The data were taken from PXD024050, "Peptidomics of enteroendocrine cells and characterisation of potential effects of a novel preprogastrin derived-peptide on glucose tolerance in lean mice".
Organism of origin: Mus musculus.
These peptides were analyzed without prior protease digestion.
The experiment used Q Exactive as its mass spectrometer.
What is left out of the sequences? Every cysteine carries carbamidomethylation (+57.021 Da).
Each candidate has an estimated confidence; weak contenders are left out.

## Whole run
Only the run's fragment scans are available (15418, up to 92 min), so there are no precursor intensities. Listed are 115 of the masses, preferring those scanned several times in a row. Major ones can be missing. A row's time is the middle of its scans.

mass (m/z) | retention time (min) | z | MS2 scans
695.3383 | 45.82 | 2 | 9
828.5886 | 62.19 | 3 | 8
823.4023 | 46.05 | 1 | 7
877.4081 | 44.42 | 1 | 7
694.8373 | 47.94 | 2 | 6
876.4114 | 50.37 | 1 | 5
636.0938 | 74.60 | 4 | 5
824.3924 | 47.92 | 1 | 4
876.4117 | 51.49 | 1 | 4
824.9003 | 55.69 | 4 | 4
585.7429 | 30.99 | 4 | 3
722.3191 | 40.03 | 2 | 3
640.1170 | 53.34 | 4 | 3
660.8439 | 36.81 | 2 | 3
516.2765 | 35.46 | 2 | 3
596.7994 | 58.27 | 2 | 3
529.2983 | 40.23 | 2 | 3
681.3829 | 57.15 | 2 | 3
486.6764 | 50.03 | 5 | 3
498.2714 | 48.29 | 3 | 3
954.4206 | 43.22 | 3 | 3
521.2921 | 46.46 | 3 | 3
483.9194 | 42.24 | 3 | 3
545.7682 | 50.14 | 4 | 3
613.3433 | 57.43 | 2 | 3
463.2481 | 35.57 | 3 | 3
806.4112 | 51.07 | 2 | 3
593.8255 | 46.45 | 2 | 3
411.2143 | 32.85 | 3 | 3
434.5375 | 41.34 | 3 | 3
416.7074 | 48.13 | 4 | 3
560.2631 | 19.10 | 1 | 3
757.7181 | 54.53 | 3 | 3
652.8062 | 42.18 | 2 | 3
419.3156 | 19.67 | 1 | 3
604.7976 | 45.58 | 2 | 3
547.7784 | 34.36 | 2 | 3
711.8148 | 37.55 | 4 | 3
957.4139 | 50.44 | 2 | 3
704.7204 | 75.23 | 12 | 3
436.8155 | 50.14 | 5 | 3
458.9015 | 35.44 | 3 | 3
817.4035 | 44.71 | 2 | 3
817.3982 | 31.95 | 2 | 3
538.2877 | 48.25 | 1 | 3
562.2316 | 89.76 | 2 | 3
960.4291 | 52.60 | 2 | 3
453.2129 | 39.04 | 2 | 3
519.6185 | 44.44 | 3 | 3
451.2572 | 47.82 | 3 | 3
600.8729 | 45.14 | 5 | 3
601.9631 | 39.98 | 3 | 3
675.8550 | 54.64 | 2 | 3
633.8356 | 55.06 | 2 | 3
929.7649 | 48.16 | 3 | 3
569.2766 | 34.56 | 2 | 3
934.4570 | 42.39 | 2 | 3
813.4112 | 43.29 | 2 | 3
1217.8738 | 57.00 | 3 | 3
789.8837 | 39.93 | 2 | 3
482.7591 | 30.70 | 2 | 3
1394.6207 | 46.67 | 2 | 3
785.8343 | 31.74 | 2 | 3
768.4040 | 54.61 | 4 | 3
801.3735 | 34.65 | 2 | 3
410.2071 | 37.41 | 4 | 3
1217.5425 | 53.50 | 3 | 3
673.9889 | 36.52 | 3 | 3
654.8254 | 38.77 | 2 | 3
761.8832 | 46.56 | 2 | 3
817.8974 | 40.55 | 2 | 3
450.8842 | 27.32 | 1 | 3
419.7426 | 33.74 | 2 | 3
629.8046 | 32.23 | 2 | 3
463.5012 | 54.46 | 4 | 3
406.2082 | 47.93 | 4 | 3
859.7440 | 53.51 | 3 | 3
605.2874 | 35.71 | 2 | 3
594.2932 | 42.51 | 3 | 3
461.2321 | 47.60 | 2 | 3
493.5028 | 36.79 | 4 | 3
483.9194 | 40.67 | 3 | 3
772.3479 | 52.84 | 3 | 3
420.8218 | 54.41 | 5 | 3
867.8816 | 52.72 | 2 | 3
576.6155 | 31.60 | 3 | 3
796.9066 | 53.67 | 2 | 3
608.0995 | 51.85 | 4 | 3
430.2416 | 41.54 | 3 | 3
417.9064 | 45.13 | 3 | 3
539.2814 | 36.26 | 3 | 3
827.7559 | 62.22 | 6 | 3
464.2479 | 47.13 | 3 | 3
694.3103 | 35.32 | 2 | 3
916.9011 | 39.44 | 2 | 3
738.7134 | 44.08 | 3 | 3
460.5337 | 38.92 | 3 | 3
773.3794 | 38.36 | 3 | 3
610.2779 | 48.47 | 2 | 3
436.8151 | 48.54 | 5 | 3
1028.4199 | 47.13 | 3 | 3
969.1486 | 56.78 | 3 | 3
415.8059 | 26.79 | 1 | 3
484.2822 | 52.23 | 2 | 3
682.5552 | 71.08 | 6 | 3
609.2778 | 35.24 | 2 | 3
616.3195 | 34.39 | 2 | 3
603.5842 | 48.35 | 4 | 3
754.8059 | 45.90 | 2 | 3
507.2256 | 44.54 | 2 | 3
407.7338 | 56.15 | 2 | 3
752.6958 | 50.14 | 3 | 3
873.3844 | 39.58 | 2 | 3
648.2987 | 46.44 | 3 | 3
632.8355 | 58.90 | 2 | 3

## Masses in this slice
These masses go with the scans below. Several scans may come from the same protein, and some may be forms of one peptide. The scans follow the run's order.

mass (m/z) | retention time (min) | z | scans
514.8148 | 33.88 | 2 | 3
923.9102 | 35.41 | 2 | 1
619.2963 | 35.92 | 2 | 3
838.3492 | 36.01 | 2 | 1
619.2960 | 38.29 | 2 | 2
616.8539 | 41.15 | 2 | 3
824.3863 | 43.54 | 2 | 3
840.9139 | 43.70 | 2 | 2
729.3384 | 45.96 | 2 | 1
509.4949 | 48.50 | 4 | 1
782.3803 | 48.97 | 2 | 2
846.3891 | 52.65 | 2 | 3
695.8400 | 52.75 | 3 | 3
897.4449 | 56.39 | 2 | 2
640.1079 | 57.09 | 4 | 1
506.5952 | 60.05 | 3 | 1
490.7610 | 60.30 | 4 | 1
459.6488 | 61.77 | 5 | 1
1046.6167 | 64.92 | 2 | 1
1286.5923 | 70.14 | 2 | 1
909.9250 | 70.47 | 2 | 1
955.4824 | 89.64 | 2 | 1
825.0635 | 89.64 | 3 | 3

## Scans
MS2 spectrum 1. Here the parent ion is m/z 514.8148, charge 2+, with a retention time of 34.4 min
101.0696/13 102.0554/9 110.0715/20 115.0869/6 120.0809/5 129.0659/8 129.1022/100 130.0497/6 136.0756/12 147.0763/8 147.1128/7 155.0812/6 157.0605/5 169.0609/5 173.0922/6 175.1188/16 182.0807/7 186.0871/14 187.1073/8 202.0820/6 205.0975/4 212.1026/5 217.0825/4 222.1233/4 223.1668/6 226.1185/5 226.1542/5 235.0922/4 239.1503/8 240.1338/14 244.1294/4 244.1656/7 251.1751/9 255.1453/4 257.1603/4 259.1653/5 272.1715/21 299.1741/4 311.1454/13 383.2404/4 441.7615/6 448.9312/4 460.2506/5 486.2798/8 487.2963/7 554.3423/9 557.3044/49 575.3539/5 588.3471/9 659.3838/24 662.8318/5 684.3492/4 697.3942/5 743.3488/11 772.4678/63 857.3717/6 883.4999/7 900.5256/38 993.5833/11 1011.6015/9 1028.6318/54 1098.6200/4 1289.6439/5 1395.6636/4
Top hit: KQLVREQK
Posterior probability: 0.90
Interpreted peaks:
| m/z | ion |
|---|---|
| 129.1022 | y1-H2O |
| 772.4678 | y6 |
| 900.5256 | y7 |
| 659.3838 | y5 |
| 240.1338 | b2-NH3 |
| 101.0696 | imm Q |
| 102.0554 | imm E |
| 239.1503 | b2-H2O |
| 147.1128 | y1 |
| 883.4999 | y7-NH3 |
| 441.7615 | b7 2+ |
| 226.1542 | b4-H2O 2+ |
| 257.1603 | b2 |

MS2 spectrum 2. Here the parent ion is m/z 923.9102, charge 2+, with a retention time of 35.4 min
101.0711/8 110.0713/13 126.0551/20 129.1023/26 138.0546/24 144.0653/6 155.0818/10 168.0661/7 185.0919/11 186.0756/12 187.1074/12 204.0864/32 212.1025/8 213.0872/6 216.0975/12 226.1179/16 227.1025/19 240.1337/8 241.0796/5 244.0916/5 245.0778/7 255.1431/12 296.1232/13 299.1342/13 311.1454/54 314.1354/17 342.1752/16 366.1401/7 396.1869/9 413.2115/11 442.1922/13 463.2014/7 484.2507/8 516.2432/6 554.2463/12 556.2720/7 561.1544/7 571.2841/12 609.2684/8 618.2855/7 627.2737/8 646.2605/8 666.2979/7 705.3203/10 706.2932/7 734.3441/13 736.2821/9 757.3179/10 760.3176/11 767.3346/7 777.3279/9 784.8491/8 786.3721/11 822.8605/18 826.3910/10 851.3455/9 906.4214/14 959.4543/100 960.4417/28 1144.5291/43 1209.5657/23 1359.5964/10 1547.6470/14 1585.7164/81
Top hit: SSSPESQGQPQYSAASVH
Posterior probability: 0.99
Interpreted peaks:
| m/z | ion |
|---|---|
| 959.4543 | y9 |
| 1585.7164 | y15 |
| 1144.5291 | y11 |
| 314.1354 | internal SPE |
| 342.1752 | y3 |
| 110.0713 | imm H |
| 734.3441 | y7 |
| 442.1922 | internal PESQ |
| 296.1232 | internal SPE-H2O |
| 255.1431 | y2 |
| 571.2841 | y6 |
| 413.2115 | y4 |
| 760.3176 | b8 |
| 484.2507 | y5 |
| 627.2737 | internal PESQGQ |
| 101.0711 | imm Q |
| 784.8491 | y15-NH3 2+ |
| 618.2855 | internal PQYSAA |
| 244.0916 | b3-H2O |

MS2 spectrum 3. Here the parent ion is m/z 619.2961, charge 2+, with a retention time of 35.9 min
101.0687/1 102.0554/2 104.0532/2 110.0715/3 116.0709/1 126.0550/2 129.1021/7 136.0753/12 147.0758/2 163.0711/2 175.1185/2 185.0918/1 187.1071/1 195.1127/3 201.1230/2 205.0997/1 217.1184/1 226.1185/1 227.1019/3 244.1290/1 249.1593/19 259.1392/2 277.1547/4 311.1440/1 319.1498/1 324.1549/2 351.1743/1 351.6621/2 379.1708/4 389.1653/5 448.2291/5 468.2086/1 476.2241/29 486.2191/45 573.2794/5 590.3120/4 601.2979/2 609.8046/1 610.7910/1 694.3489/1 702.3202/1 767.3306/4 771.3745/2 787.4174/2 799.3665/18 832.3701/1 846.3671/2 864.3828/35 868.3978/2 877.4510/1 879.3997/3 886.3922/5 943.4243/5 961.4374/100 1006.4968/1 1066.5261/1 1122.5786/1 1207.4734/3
Top hit: YIPPSGHPPESG
Posterior probability: 0.99
Interpreted peaks:
| m/z | ion |
|---|---|
| 961.4374 | y10 |
| 486.2191 | y5 |
| 864.3828 | y9 |
| 476.2241 | internal PPSGH |
| 249.1593 | a2 |
| 136.0753 | imm Y |
| 573.2794 | internal PPSGHP |
| 943.4243 | y10-H2O |
| 389.1653 | y4 |
| 767.3306 | y8 |
| 277.1547 | b2 |
| 379.1708 | internal PSGH |
| 195.1127 | internal PP |
| 227.1019 | internal PE |
| 110.0715 | imm H |
| 163.0711 | y2 |
| 324.1549 | internal PPE |
| 846.3671 | y9-H2O |
| 102.0554 | imm E |
| 185.0918 | internal PS |
| 468.2086 | y5-H2O |

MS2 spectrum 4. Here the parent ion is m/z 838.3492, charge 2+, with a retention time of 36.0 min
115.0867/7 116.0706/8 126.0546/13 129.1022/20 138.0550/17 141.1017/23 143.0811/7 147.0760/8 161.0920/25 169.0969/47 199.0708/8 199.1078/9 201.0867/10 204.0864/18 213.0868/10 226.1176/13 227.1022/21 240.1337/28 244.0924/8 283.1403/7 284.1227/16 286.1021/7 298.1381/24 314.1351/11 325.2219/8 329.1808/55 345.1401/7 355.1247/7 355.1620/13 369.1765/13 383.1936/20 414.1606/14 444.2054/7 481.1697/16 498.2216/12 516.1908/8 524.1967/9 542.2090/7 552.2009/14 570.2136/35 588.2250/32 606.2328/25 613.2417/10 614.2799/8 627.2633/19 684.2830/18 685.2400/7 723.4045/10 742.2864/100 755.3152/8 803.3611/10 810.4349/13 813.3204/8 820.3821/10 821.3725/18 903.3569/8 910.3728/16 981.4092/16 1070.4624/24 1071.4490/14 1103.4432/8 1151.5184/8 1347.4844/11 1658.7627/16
Top hit: SSSESGAPEAAEEDPAAA
Posterior probability: 0.90
Interpreted peaks:
| m/z | ion |
|---|---|
| 329.1808 | y4 |
| 588.2250 | b7-H2O |
| 240.1337 | internal PAA |
| 161.0920 | y2 |
| 606.2328 | b7 |
| 298.1381 | internal APE |
| 1070.4624 | y11 |
| 627.2633 | internal PEAAEE |
| 684.2830 | y7-H2O |
| 284.1227 | internal DPA |
| 369.1765 | internal APEA |
| 226.1176 | internal GAP |
| 355.1620 | internal GAPE |
| 903.3569 | b10 |
| 755.3152 | y8-H2O |
| 244.0924 | b3-H2O |
| 1103.4432 | b12 |
| 147.0760 | a2 |
| 444.2054 | y5 |
| 143.0811 | y2-H2O |
| 345.1401 | internal ESGA |

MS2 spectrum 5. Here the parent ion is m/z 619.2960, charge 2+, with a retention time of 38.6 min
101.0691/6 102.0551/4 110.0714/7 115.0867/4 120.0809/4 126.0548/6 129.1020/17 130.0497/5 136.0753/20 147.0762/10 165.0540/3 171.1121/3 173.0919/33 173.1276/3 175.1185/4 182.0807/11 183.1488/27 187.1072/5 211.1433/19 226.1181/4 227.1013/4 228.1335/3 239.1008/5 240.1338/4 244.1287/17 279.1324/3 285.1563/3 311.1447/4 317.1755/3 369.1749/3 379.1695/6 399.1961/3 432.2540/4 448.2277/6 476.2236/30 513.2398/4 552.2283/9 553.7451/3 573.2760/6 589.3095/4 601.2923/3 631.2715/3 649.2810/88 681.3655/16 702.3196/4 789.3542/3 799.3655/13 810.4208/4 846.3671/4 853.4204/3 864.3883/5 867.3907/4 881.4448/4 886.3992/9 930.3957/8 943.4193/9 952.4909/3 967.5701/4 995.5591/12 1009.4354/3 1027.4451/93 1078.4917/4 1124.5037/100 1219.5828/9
Top hit: IPPSGHPPESGY
Posterior probability: 0.99
Interpreted peaks:
| m/z | ion |
|---|---|
| 1124.5037 | y11 |
| 1027.4451 | y10 |
| 649.2810 | y6 |
| 476.2236 | internal PPSGH |
| 183.1488 | a2 |
| 136.0753 | imm Y |
| 211.1433 | b2 |
| 182.0807 | y1 |
| 552.2283 | y5 |
| 930.3957 | y9 |
| 110.0714 | imm H |
| 573.2760 | internal PPSGHP |
| 379.1695 | internal PSGH |
| 239.1008 | y2 |
| 102.0551 | imm E |
| 227.1013 | internal PE |
| 589.3095 | b6 |
| 631.2715 | y6-H2O |
| 1009.4354 | y10-H2O |
| 553.7451 | y11-H2O 2+ |

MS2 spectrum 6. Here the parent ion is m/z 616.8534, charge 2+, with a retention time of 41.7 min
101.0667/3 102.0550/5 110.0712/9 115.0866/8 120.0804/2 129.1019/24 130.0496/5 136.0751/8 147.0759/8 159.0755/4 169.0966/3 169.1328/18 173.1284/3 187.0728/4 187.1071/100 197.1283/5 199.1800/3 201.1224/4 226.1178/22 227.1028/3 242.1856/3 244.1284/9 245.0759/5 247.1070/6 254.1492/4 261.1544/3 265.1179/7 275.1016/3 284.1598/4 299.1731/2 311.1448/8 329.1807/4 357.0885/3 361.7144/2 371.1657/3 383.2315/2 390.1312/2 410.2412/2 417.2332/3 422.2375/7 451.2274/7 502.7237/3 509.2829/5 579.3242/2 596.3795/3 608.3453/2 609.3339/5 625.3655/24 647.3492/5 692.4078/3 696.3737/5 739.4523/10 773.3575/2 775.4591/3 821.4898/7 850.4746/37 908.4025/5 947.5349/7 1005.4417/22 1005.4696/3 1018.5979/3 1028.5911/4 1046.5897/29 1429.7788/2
Top hit: GTLKPQPQPVPA
Posterior probability: 0.99
Interpreted peaks:
| m/z | ion |
|---|---|
| 187.1071 | y2 |
| 850.4746 | b8 |
| 1046.5897 | b10 |
| 625.3655 | b6 |
| 226.1178 | internal PQ |
| 169.1328 | internal PV-CO |
| 451.2274 | internal PQPQ |
| 422.2375 | internal PQPV |
| 947.5349 | b9 |
| 647.3492 | internal PQPQPV |
| 197.1283 | internal PV |
| 1028.5911 | b10-H2O |
| 159.0755 | b2 |
| 254.1492 | b3-H2O |
| 1018.5979 | a10 |
| 169.0966 | y2-H2O |
| 417.2332 | b8-NH3 2+ |
| 242.1856 | internal LK |
| 361.7144 | b7 2+ |
| 383.2315 | y4 |
| 608.3453 | y6 |

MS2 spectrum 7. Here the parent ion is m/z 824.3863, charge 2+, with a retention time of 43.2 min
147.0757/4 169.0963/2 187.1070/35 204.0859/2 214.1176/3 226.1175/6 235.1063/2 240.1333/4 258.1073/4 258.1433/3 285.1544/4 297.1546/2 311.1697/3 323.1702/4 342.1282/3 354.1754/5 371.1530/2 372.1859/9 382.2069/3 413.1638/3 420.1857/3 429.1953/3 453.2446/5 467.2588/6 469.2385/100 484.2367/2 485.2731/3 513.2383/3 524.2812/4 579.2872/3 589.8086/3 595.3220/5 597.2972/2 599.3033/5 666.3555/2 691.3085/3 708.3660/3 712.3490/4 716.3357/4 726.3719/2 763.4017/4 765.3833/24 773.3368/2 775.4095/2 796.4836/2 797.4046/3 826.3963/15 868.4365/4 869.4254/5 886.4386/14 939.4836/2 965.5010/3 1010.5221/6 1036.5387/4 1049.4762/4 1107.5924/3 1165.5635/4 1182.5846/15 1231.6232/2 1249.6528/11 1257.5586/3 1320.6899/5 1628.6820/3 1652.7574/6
Top hit: AATAAVGGSAGEQEGAMVA
Posterior probability: 0.60
Interpreted peaks:
| m/z | ion |
|---|---|
| 467.2588 | b6-H2O |
| 226.1175 | b3-H2O |
| 599.3033 | b8 |
| 1049.4762 | y11 |
| 524.2812 | b7-H2O |
| 1257.5586 | b15 |
| 485.2731 | b6 |
| 297.1546 | b4-H2O |
Likely also present: AAAAPAAAATTAAPAAAAAPA/2 at m/z 824.94, with y2 187.1070, b3 214.1176, y3 258.1433, b4 285.1544, b5 382.2069, b6 453.2446, b8 595.3220, b9 666.3555, b12 939.4836, b13 1010.5221, b16 1249.6528, b17 1320.6899

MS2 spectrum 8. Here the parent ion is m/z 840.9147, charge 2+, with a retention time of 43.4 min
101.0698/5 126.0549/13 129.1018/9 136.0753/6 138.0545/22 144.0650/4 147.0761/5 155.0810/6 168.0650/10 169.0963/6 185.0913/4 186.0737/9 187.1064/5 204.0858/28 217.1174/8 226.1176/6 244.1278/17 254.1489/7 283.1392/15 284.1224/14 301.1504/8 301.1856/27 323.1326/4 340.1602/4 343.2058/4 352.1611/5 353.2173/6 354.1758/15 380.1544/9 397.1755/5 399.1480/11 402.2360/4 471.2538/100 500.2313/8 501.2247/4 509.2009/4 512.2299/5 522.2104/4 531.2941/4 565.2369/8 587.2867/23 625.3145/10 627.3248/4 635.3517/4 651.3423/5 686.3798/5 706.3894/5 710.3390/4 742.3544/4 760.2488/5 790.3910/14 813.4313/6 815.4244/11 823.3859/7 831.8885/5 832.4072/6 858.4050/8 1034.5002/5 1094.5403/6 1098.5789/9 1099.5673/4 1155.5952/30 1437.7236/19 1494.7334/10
Top hit: EGGPGQGPSVEGLNTPGK
Posterior probability: 0.90
Interpreted peaks:
| m/z | ion |
|---|---|
| 1155.5952 | y12 |
| 301.1856 | y3 |
| 1437.7236 | y15 |
| 283.1392 | internal PGQ |
| 815.4244 | y8 |
| 1494.7334 | y16 |
| 129.1018 | y1-H2O |
| 1098.5789 | y11 |
| 380.1544 | b5-H2O |
| 565.2369 | b7-H2O |
| 832.4072 | precursor-NH3 2+ |
| 101.0698 | imm Q |
| 686.3798 | y7 |
| 187.1064 | y2-NH3 |
| 340.1602 | internal GPGQ |
| 402.2360 | y4 |
| 509.2009 | b6-NH3 |
| 323.1326 | b4-H2O |

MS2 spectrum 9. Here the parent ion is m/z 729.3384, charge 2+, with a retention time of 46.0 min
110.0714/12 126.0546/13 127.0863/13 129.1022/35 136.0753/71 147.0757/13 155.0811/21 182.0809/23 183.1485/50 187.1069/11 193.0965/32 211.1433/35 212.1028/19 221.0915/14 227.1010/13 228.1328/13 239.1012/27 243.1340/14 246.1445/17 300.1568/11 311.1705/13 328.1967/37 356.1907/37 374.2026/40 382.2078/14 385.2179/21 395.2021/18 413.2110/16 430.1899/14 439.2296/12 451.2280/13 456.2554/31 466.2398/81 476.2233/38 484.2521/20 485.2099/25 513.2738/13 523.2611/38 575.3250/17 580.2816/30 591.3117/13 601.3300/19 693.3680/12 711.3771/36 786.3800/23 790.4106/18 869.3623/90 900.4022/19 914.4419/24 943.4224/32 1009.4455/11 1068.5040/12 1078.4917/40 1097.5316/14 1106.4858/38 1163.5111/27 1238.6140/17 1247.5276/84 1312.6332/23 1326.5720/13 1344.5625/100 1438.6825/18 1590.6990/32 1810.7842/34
Against scan 5, the neutral mass is about 220.08 Da heavier. The peaks in common include that scan's b2, y1 and y2. Moved by the same mass: that scan's y6 to 869.3623 (y8 here), y10 to 1247.5276 (y12 here).
Top hit: IPPSGHPPESGYGY
Posterior probability: 0.90
Interpreted peaks:
| m/z | ion |
|---|---|
| 869.3623 | y8 |
| 1247.5276 | y12 |
| 136.0753 | imm Y |
| 183.1485 | a2 |
| 476.2233 | internal PPSGH |
| 211.1433 | b2 |
| 239.1012 | y2 |
| 182.0809 | y1 |
| 221.0915 | y2-H2O |
| 1326.5720 | y13-H2O |
| 110.0714 | imm H |

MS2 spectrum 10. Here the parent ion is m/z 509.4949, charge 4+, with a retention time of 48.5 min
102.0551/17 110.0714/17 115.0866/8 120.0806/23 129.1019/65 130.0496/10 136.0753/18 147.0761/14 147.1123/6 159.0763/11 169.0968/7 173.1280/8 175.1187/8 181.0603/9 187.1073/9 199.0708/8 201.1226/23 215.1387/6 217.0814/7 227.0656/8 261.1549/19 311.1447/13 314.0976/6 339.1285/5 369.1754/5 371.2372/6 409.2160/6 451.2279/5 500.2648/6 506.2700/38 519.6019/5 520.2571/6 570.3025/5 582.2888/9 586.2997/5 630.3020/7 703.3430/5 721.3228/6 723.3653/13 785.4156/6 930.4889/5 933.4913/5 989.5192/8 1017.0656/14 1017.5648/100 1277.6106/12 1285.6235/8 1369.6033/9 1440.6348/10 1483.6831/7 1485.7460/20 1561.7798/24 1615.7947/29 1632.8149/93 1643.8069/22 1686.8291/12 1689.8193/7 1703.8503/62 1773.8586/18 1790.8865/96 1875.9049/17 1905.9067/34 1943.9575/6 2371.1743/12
Top hit: EDSAARQNTEREAAPSRF
Posterior probability: 0.99
Interpreted peaks:
| m/z | ion |
|---|---|
| 1790.8865 | y16 |
| 1632.8149 | y14 |
| 1703.8503 | y15 |
| 506.2700 | y4 |
| 1905.9067 | y17 |
| 1615.7947 | y14-NH3 |
| 1561.7798 | y13 |
| 120.0806 | imm F |
| 1773.8586 | y16-NH3 |
| 102.0551 | a1 |
| 1686.8291 | y15-NH3 |
| 1277.6106 | y11 |
| 159.0763 | internal SA |
| 1440.6348 | b13-H2O |
| 1369.6033 | b12-H2O |
| 582.2888 | y10 2+ |
| 227.0656 | b2-H2O |
| 630.3020 | y11-H2O 2+ |
| 169.0968 | internal AP |
| 217.0814 | a2 |
| 314.0976 | b3-H2O |
| 409.2160 | y3 |
| 721.3228 | b13-NH3 2+ |
| 369.1754 | internal EAAP |
| 703.3430 | y12 2+ |
| 933.4913 | y8 |

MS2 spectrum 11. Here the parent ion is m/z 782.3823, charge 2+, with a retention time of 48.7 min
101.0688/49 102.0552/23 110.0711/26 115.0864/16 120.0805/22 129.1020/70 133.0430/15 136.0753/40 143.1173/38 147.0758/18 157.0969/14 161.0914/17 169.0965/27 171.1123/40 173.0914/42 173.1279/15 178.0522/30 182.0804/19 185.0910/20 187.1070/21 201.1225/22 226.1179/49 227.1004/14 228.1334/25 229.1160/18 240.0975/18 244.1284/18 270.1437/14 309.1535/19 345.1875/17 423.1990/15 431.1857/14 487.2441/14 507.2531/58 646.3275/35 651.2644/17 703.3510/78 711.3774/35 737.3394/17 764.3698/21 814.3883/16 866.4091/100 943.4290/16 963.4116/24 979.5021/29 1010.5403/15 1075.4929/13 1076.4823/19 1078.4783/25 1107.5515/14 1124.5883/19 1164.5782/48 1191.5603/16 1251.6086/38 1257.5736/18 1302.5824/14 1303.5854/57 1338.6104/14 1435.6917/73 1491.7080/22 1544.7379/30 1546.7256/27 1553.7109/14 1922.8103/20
Top hit: AGPSSGQIYGPGPRGY
Posterior probability: 0.99
Interpreted peaks:
| m/z | ion |
|---|---|
| 866.4091 | y8 |
| 703.3510 | y7 |
| 1435.6917 | y14 |
| 226.1179 | b3 |
| 1164.5782 | y11 |
| 136.0753 | imm Y |
| 1251.6086 | y12 |
| 646.3275 | y6 |
| 979.5021 | y9 |
| 309.1535 | internal GPGP |
| 182.0804 | y1 |
| 1107.5515 | y10 |

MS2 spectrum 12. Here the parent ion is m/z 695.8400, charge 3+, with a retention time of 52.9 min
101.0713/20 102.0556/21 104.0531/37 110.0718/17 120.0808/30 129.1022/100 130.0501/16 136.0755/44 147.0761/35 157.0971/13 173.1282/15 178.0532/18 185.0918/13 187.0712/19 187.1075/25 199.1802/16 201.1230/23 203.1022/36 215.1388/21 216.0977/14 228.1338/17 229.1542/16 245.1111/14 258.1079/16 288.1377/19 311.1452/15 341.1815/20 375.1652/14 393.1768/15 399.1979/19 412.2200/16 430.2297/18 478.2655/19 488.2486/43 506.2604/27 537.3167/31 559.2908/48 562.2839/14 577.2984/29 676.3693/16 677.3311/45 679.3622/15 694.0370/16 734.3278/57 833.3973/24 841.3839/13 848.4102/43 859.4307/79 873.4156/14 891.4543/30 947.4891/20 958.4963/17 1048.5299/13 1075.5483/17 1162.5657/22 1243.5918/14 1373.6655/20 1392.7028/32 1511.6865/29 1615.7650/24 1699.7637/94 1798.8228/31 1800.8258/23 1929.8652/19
Top hit: unidentified

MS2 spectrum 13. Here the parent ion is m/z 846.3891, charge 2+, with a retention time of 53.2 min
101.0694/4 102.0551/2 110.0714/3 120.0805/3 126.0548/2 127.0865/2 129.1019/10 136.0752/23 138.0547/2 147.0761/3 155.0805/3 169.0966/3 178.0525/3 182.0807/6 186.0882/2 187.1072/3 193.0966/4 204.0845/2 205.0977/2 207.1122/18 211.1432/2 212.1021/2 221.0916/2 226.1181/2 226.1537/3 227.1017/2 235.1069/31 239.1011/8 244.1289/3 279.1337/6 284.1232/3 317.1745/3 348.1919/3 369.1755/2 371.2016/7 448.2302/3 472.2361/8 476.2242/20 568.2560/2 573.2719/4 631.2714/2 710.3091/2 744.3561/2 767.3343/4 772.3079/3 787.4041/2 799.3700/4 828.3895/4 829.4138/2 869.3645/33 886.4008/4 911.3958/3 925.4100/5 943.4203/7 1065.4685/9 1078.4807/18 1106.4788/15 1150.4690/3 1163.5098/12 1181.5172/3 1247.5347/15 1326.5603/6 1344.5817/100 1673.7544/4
Compared with scan 9, this peptide measures about 234.10 Da heavier. Recurring here: that scan's y1, y2, y8 and y12.
Top hit: AYIPPSGHPPESGYGY
Posterior probability: 0.99
Interpreted peaks:
| m/z | ion |
|---|---|
| 1344.5817 | y13 |
| 869.3645 | y8 |
| 235.1069 | b2 |
| 136.0752 | imm Y |
| 476.2242 | internal PPSGH |
| 207.1122 | a2 |
| 1247.5347 | y12 |
| 239.1011 | y2 |
| 182.0807 | y1 |
| 1326.5603 | y13-H2O |
| 573.2719 | internal PPSGHP |
| 1150.4690 | y11 |
| 348.1919 | b3 |
| 110.0714 | imm H |
| 772.3079 | y7 |
| 227.1017 | internal PE |
| 221.0916 | y2-H2O |
| 102.0551 | imm E |
| 211.1432 | internal IP |
| 631.2714 | internal PPESGY |

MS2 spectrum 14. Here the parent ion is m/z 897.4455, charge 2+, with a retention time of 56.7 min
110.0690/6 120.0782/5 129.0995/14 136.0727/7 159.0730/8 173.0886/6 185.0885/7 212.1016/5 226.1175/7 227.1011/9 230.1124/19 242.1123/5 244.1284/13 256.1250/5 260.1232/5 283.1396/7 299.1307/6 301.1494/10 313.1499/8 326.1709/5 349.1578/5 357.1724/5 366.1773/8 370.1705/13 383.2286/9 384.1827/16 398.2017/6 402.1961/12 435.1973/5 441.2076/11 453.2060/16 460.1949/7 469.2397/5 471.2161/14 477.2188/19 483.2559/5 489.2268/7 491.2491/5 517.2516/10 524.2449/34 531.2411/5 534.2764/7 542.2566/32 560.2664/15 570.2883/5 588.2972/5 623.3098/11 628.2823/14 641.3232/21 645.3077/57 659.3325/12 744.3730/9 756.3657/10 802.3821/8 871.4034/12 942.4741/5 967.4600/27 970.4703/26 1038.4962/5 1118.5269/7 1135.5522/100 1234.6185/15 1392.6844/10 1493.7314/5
Top hit: SAAATSAVPAPNHQPEVF
Posterior probability: 0.99
Interpreted peaks:
| m/z | ion |
|---|---|
| 1135.5522 | y10 |
| 645.3077 | internal PAPNHQ |
| 542.2566 | b7-H2O |
| 967.4600 | y8 |
| 641.3232 | b8-H2O |
| 230.1124 | b3 |
| 477.2188 | internal PNHQ |
| 384.1827 | b5-H2O |
| 1234.6185 | y11 |
| 560.2664 | b7 |
| 471.2161 | b6-H2O |
| 244.1284 | internal AAT |
| 659.3325 | b8 |
| 402.1961 | b5 |
| 1392.6844 | y13 |
| 517.2516 | internal PAPNH |
| 756.3657 | y6 |
| 301.1494 | b4 |
| 227.1011 | internal PE |
| 1118.5269 | y10-NH3 |
| 489.2268 | b6 |
| 226.1175 | internal QP |
| 283.1396 | b4-H2O |
| 110.0690 | imm H |
| 212.1016 | b3-H2O |
| 242.1123 | internal ATS-H2O |
| 120.0782 | imm F |
| 1493.7314 | y14 |
| 1038.4962 | y9 |
| 588.2972 | b13 2+ |
| 491.2491 | y4 |
| 349.1578 | internal PNH |
| 326.1709 | internal PEV |
| 260.1232 | internal ATS |

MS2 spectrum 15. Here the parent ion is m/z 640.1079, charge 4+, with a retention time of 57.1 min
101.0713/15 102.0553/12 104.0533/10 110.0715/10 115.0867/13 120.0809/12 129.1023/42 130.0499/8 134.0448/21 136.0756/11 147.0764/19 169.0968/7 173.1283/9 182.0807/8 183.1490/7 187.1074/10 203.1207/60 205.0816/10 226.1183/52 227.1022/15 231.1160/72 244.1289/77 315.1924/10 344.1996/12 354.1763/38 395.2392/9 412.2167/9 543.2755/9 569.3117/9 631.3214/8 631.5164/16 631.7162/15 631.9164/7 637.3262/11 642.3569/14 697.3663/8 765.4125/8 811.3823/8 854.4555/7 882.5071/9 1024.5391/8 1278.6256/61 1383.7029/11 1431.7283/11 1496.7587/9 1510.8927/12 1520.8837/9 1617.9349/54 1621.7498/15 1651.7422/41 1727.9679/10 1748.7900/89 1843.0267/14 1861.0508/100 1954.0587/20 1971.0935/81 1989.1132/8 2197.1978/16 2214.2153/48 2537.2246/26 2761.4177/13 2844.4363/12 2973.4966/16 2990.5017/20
Top hit: MVIPQQPPLTATKKSATKPQPAPQ
Posterior probability: 0.90
Interpreted peaks:
| m/z | ion |
|---|---|
| 1861.0508 | y18 |
| 1971.0935 | y19-H2O |
| 244.1289 | y2 |
| 231.1160 | b2 |
| 203.1207 | a2 |
| 226.1183 | y2-H2O |
| 2214.2153 | y21 |
| 354.1763 | internal PQQ |
| 147.0764 | y1 |
| 2197.1978 | y21-NH3 |
| 227.1022 | y2-NH3 |
| 101.0713 | imm Q |
| 1843.0267 | y18-H2O |
| 344.1996 | b3 |
| 637.3262 | y6 |
| 104.0533 | imm M |
| 882.5071 | y17 2+ |
| 569.3117 | b5 |
| 412.2167 | y4 |
| 1989.1132 | y19 |
| 1024.5391 | y10 |
| 697.3663 | b6 |
| 130.0499 | y1-NH3 |
| 169.0968 | internal PA |

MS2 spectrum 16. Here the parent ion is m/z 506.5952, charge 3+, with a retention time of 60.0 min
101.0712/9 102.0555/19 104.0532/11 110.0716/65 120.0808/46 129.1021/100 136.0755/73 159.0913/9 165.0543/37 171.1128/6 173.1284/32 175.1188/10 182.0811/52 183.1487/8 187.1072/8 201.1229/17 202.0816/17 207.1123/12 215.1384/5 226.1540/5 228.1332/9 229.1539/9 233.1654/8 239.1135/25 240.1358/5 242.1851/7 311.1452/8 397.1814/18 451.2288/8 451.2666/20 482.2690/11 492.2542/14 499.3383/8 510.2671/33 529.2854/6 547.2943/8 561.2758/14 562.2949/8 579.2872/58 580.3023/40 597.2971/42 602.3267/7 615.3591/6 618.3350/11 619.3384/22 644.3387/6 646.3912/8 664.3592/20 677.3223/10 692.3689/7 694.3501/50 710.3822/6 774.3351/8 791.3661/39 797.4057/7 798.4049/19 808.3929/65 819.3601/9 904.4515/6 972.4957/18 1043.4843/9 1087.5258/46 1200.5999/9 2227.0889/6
Top hit: HTTGLSLNNERLY
Posterior probability: 0.99
Interpreted peaks:
| m/z | ion |
|---|---|
| 136.0755 | imm Y |
| 808.3929 | y6 |
| 110.0716 | imm H |
| 579.2872 | b6-H2O |
| 182.0811 | y1 |
| 694.3501 | y5 |
| 597.2971 | b6 |
| 580.3023 | y4 |
| 791.3661 | y6-NH3 |
| 510.2671 | b5 |
| 173.1284 | internal LS-CO |
| 239.1135 | b2 |
| 451.2666 | y3 |
| 102.0555 | imm E |
| 397.1814 | b4 |
| 201.1229 | internal LS |
| 492.2542 | b5-H2O |
| 482.2690 | a5 |
| 677.3223 | y5-NH3 |
| 228.1332 | internal LN |
| 562.2949 | y4-H2O |
| 692.3689 | b7-H2O |
| 171.1128 | internal GL |
| 904.4515 | y7-NH3 |
| 710.3822 | b7 |

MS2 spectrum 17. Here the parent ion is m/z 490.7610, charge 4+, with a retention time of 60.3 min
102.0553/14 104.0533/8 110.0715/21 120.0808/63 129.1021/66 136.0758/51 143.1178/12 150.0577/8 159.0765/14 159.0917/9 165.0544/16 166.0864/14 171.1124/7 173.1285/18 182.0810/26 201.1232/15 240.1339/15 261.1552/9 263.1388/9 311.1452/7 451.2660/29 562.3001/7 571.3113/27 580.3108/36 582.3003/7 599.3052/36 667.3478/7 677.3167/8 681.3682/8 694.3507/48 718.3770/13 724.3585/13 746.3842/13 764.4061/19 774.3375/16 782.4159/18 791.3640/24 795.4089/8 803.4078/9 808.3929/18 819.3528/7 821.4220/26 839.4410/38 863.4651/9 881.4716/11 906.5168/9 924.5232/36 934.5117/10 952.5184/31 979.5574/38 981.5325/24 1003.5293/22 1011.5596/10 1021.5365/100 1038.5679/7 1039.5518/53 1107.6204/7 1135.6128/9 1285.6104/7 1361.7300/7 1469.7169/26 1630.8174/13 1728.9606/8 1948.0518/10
Against scan 16, this peptide measures about 442.25 Da heavier. Recurring here: scan 16's y1, y3, y5 and y6. Shifted by that mass: that scan's b2 to 681.3682 (b7 here), b4 to 839.4410 (b9 here), b5 to 952.5184 (b10 here), b6 to 1039.5518 (b11 here).
Top hit: ASVKGHTTGLSLNNERLY
Posterior probability: 0.99
Interpreted peaks:
| m/z | ion |
|---|---|
| 1021.5365 | b11-H2O |
| 1039.5518 | b11 |
| 136.0758 | imm Y |
| 694.3507 | y5 |
| 839.4410 | b9 |
| 924.5232 | a10 |
| 952.5184 | b10 |
| 451.2660 | y3 |
| 821.4220 | b9-H2O |
| 182.0810 | y1 |
| 791.3640 | y6-NH3 |
| 110.0715 | imm H |
| 764.4061 | b8-H2O |
| 173.1285 | internal LS-CO |
| 808.3929 | y6 |
| 782.4159 | b8 |
| 240.1339 | b3-H2O |
| 201.1232 | internal LS |
| 159.0765 | b2 |
| 102.0553 | imm E |
| 746.3842 | b15-H2O 2+ |
| 143.1178 | internal GL-CO |
| 881.4716 | b17-NH3 2+ |
| 1011.5596 | a11 |
| 934.5117 | b10-H2O |
| 1135.6128 | b12-NH3 |
| 681.3682 | b7 |
| 171.1124 | internal GL |
| 562.3001 | y4-H2O |

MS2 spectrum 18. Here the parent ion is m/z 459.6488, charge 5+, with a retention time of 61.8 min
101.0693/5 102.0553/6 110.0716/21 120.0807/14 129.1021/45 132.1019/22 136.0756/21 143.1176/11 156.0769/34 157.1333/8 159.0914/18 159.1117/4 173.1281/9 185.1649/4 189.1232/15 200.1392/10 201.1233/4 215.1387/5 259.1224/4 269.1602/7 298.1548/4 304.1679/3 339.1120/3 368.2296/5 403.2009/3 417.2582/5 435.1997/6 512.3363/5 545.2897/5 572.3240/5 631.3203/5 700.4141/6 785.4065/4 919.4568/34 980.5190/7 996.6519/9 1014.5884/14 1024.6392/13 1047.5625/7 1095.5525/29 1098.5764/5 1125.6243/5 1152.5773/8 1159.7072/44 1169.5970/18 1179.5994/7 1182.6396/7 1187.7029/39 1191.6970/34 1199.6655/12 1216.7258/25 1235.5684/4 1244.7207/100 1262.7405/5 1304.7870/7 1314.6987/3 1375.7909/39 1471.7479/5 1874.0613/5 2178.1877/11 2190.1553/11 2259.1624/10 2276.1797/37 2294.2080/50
Top hit: NIRKPNEGADGQWKKGFVLH
Posterior probability: 0.99
Interpreted peaks:
| m/z | ion |
|---|---|
| 2294.2080 | precursor |
| 156.0769 | y1 |
| 1095.5525 | b10 |
| 110.0716 | imm H |
| 159.0914 | imm W |
| 120.0807 | imm F |
| 1014.5884 | y8 |
| 1199.6655 | y10 |
| 200.1392 | a2 |
| 1152.5773 | b11 |
| 269.1602 | y2 |
| 1182.6396 | y10-NH3 |
| 980.5190 | b9 |
| 700.4141 | y6 |
| 102.0553 | imm E |
| 1125.6243 | y9-NH3 |
| 512.3363 | b4 |
| 572.3240 | y5 |
| 368.2296 | y3 |
| 304.1679 | internal GFV |
| 1314.6987 | y11 |

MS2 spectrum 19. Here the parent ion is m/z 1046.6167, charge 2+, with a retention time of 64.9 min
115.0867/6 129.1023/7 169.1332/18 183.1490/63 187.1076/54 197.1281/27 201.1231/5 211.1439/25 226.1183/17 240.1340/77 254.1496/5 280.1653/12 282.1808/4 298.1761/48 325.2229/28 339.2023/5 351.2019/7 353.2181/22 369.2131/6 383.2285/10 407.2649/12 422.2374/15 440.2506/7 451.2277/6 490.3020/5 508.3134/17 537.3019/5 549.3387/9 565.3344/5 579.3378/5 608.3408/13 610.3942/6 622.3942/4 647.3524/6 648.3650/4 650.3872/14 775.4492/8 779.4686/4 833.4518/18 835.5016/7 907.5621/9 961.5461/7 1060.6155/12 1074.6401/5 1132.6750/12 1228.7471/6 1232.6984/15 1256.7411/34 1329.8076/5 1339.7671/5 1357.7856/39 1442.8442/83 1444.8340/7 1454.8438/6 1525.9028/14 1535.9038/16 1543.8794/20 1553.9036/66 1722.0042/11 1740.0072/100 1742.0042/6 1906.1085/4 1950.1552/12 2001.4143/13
Relative to scan 6, the neutral mass is about 859.53 Da heavier. Recurring here: that scan's y2, y4 and y6. Moved by the same mass: scan 6's b10 to 1906.1085 (b19 here).
Top hit: AAPIPVTPIGTLKPQPQPVPA
Posterior probability: 0.99
Interpreted peaks:
| m/z | ion |
|---|---|
| 1740.0072 | y17 |
| 1442.8442 | y14 |
| 240.1340 | b3 |
| 183.1490 | internal PI-CO |
| 187.1076 | y2 |
| 298.1761 | internal PVT |
| 325.2229 | a4 |
| 197.1281 | internal PV |
| 211.1439 | internal PI |
| 353.2181 | b4 |
| 1543.8794 | y15 |
| 833.4518 | y8 |
| 169.1332 | internal PV-CO |
| 226.1183 | internal PQ |
| 508.3134 | internal PIPVT |
| 422.2374 | internal PQPV |
| 1232.6984 | y12 |
| 650.3872 | b7 |
| 608.3408 | y6 |
| 280.1653 | internal PVT-H2O |
| 1950.1552 | y19 |
| 407.2649 | internal PIPV |
| 1722.0042 | y17-H2O |
| 383.2285 | y4 |
| 549.3387 | b6 |
| 961.5461 | y9 |
| 610.3942 | internal PIGTLK |
| 115.0867 | a2 |
| 451.2277 | internal PQPQ |
| 647.3524 | internal PQPQPV |
| 369.2131 | internal TPIG |
| 579.3378 | y11-H2O 2+ |
| 201.1231 | internal VT |
| 565.3344 | internal PVTPIG |
| 1906.1085 | b19 |
| 622.3942 | a7 |
| 282.1808 | internal API |

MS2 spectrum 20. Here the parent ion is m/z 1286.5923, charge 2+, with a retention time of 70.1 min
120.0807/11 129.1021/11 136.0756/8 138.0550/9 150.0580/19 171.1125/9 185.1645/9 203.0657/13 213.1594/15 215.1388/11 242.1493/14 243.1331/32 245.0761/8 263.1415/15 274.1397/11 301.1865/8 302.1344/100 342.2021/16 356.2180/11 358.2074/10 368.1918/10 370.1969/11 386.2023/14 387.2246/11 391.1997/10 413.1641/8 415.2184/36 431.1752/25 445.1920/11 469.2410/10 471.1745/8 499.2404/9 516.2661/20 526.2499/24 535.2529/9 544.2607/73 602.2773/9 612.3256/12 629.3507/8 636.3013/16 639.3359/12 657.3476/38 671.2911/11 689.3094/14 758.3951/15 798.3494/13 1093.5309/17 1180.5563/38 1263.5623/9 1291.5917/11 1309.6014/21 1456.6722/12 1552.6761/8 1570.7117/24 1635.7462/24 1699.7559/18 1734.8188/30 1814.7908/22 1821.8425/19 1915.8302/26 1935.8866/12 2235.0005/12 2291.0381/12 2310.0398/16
Top hit: SDVLELTDENFESRVSDTGSAGLM
Posterior probability: 0.99
Interpreted peaks:
| m/z | ion |
|---|---|
| 302.1344 | b3 |
| 544.2607 | b5 |
| 657.3476 | b6 |
| 1180.5563 | y12 |
| 415.2184 | b4 |
| 243.1331 | internal LE |
| 1734.8188 | b15 |
| 1915.8302 | y18 |
| 1635.7462 | b14 |
| 526.2499 | b5-H2O |
| 1570.7117 | y15 |
| 1814.7908 | y17 |
| 1309.6014 | y13 |
| 516.2661 | a5 |
| 1821.8425 | b16 |
| 150.0580 | y1 |
| 1699.7559 | y16 |
| 1093.5309 | y11 |
| 342.2021 | internal VLE |
| 636.3013 | y7 |
| 2310.0398 | b22 |
| 263.1415 | y2 |
| 758.3951 | b7 |
| 213.1594 | internal VL |
| 242.1493 | internal AGL |
| 203.0657 | b2 |
| 639.3359 | b6-H2O |
| 1456.6722 | y14 |
| 2235.0005 | b21-H2O |
| 356.2180 | internal LEL |
| 1291.5917 | y13-H2O |
| 120.0807 | imm F |
| 274.1397 | a3 |
| 215.1388 | internal LT |
| 387.2246 | a4 |
| 391.1997 | y4 |
| 535.2529 | y6 |
| 185.1645 | internal VL-CO |
| 171.1125 | internal GL |
| 1263.5623 | b11 |
| 629.3507 | a6 |
| 245.0761 | internal DE |

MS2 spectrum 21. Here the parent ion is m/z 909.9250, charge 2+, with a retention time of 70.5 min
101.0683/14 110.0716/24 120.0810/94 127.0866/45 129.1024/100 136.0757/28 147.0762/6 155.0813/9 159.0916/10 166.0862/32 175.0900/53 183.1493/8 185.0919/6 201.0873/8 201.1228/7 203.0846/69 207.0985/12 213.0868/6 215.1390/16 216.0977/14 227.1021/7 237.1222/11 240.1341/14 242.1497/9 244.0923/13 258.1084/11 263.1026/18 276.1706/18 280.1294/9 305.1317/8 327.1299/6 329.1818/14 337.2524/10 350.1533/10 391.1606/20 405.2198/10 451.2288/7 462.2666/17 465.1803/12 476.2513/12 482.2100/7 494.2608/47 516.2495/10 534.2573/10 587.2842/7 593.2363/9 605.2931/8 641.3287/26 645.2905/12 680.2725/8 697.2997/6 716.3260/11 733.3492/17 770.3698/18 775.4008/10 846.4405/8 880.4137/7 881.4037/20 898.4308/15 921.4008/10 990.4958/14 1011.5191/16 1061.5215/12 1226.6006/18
Top hit: AMFDQSQIQEFKEAF
Posterior probability: 0.99
Interpreted peaks:
| m/z | ion |
|---|---|
| 120.0810 | imm F |
| 203.0846 | b2 |
| 175.0900 | a2 |
| 494.2608 | y4 |
| 166.0862 | y1 |
| 641.3287 | y5 |
| 391.1606 | internal FDQ |
| 881.4037 | y7-NH3 |
| 276.1706 | internal FK |
| 263.1026 | internal FD |
| 770.3698 | y6 |
| 1226.6006 | y10 |
| 1011.5191 | y8 |
| 898.4308 | y7 |
| 329.1818 | internal SQI |
| 216.0977 | internal QS |
| 244.0923 | internal DQ |
| 476.2513 | y4-H2O |
| 465.1803 | b4 |
| 237.1222 | y2 |
| 258.1084 | internal QE |
| 534.2573 | internal EFKE |
| 350.1533 | b3 |
| 593.2363 | b5 |
| 242.1497 | internal QI |
| 605.2931 | y10-NH3 2+ |
| 680.2725 | b6 |
| 201.0873 | internal EA |
| 880.4137 | y7-H2O |

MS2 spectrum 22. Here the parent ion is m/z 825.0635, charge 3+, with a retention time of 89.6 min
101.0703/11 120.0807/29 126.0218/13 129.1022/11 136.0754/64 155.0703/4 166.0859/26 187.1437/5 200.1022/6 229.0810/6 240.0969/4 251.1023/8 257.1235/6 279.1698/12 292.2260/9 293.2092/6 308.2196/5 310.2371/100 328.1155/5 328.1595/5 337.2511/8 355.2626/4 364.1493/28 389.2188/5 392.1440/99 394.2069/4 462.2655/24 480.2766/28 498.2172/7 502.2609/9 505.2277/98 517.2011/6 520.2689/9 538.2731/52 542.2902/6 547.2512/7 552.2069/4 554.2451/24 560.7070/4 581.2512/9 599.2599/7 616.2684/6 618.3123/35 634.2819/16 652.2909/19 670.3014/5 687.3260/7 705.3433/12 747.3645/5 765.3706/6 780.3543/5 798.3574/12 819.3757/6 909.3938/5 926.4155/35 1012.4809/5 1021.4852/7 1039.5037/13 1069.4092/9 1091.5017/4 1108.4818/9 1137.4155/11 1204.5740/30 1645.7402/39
Top hit: (+42.01)-ADYLISGGTSYVPDDGLTAQQLF
Posterior probability: 0.90
Interpreted peaks:
| m/z | ion |
|---|---|
| 392.1440 | b3 |
| 505.2277 | b4 |
| 136.0754 | imm Y |
| 618.3123 | b5 |
| 1204.5740 | y11 |
| 120.0807 | imm F |
| 364.1493 | a3 |
| 166.0859 | y1 |
| 705.3433 | b6 |
| 279.1698 | y2 |
| 101.0703 | imm Q |
| 251.1023 | internal SY |
| 498.2172 | internal PDDGL |
| 687.3260 | b6-H2O |
| 229.0810 | b2 |
| 200.1022 | internal AQ |
| 257.1235 | internal QQ |
| 328.1595 | internal AQQ |
| 328.1155 | internal PDD |
| 389.2188 | y3-H2O |

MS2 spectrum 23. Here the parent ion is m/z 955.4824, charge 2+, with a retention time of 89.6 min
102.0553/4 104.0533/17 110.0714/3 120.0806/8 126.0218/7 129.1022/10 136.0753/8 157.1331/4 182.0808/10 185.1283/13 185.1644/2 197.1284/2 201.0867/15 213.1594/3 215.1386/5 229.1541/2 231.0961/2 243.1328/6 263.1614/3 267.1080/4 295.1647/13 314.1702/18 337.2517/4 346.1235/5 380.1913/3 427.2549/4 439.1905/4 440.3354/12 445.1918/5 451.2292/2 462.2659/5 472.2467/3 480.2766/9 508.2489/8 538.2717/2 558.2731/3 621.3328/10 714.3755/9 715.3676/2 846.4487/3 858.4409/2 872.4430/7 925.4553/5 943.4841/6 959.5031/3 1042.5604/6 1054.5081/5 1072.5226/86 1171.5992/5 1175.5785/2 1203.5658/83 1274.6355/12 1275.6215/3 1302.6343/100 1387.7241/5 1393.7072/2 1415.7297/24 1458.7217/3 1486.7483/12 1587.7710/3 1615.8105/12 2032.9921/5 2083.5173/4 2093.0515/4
Top hit: (+42.01)-SSEVIRGTAEMVLAELY
Posterior probability: 0.99
Interpreted peaks:
| m/z | ion |
|---|---|
| 1302.6343 | b12 |
| 1072.5226 | b10 |
| 1203.5658 | b11 |
| 1415.7297 | b13 |
| 314.1702 | internal LAE |
| 104.0533 | imm M |
| 201.0867 | internal AE |
| 295.1647 | y2 |
| 185.1283 | internal LA |
| 1486.7483 | b14 |
| 1615.8105 | b15 |
| 1274.6355 | a12 |
| 182.0808 | y1 |
| 714.3755 | b6 |
| 136.0753 | imm Y |
| 872.4430 | b8 |
| 943.4841 | b9 |
| 243.1328 | internal EL |
| 215.1386 | internal EL-CO |
| 445.1918 | b4 |
| 1054.5081 | b10-H2O |
| 1387.7241 | a13 |
| 346.1235 | b3 |
| 427.2549 | internal LAEL |
| 102.0553 | a1 |
| 157.1331 | internal LA-CO |
| 472.2467 | b9 2+ |
| 213.1594 | internal VI |
| 558.2731 | b5 |
| 185.1644 | internal VI-CO |

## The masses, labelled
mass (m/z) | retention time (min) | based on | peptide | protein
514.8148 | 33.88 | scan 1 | KQLVREQK | -
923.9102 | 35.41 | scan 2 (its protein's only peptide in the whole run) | SSSPESQGQPQYSAASVH | Tns1 (rests on one peptide)
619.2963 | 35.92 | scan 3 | YIPPSGHPPESG | Lpp
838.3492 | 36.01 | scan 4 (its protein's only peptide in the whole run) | SSSESGAPEAAEEDPAAA | Cltb (rests on one peptide)
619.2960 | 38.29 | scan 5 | IPPSGHPPESGY | Lpp
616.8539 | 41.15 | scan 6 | GTLKPQPQPVPA | Lpp
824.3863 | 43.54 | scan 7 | AATAAVGGSAGEQEGAMVA (uncertain) | Hnrnpd, if the peptide is right
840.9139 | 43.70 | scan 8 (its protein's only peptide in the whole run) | EGGPGQGPSVEGLNTPGK | Arfgap3 (rests on one peptide)
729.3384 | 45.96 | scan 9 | IPPSGHPPESGYGY | Lpp
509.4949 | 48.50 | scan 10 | EDSAARQNTEREAAPSRF | Mrps11
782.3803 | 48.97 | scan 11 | AGPSSGQIYGPGPRGY | Lpp
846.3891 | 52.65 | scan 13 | AYIPPSGHPPESGYGY | Lpp
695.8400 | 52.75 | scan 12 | not assigned | -
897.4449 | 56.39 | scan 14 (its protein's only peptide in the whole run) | SAAATSAVPAPNHQPEVF | Aldh2 (rests on one peptide)
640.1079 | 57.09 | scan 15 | MVIPQQPPLTATKKSATKPQPAPQ | Lpp
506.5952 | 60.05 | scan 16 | HTTGLSLNNERLY | Mttp
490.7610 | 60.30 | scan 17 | ASVKGHTTGLSLNNERLY | Mttp
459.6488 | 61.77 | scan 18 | NIRKPNEGADGQWKKGFVLH | Serbp1
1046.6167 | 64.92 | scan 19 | AAPIPVTPIGTLKPQPQPVPA | Lpp
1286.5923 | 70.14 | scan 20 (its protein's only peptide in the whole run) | SDVLELTDENFESRVSDTGSAGLM | Pdia3 (rests on one peptide)
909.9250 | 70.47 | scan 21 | AMFDQSQIQEFKEAF | Myl12b (or a close relative)
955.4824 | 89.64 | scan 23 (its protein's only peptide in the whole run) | (+42.01)-SSEVIRGTAEMVLAELY | Nars1 (rests on one peptide)
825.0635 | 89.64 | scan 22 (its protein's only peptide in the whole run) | (+42.01)-ADYLISGGTSYVPDDGLTAQQLF | Impdh2 (rests on one peptide)

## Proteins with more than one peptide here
- Scans 3, 5, 6, 9, 11, 13, 15 and 19: 8 peptides of Lipoma-preferred partner homolog (Lpp, Q8BFW7). These scans cover residues 165-209, 237-252 and 275-290 of its 613 residues.
- Scans 16 and 17: 2 peptides of Microsomal triglyceride transfer protein large subunit (Mttp, O08601). These scans cover residues 17-34 of its 894 residues.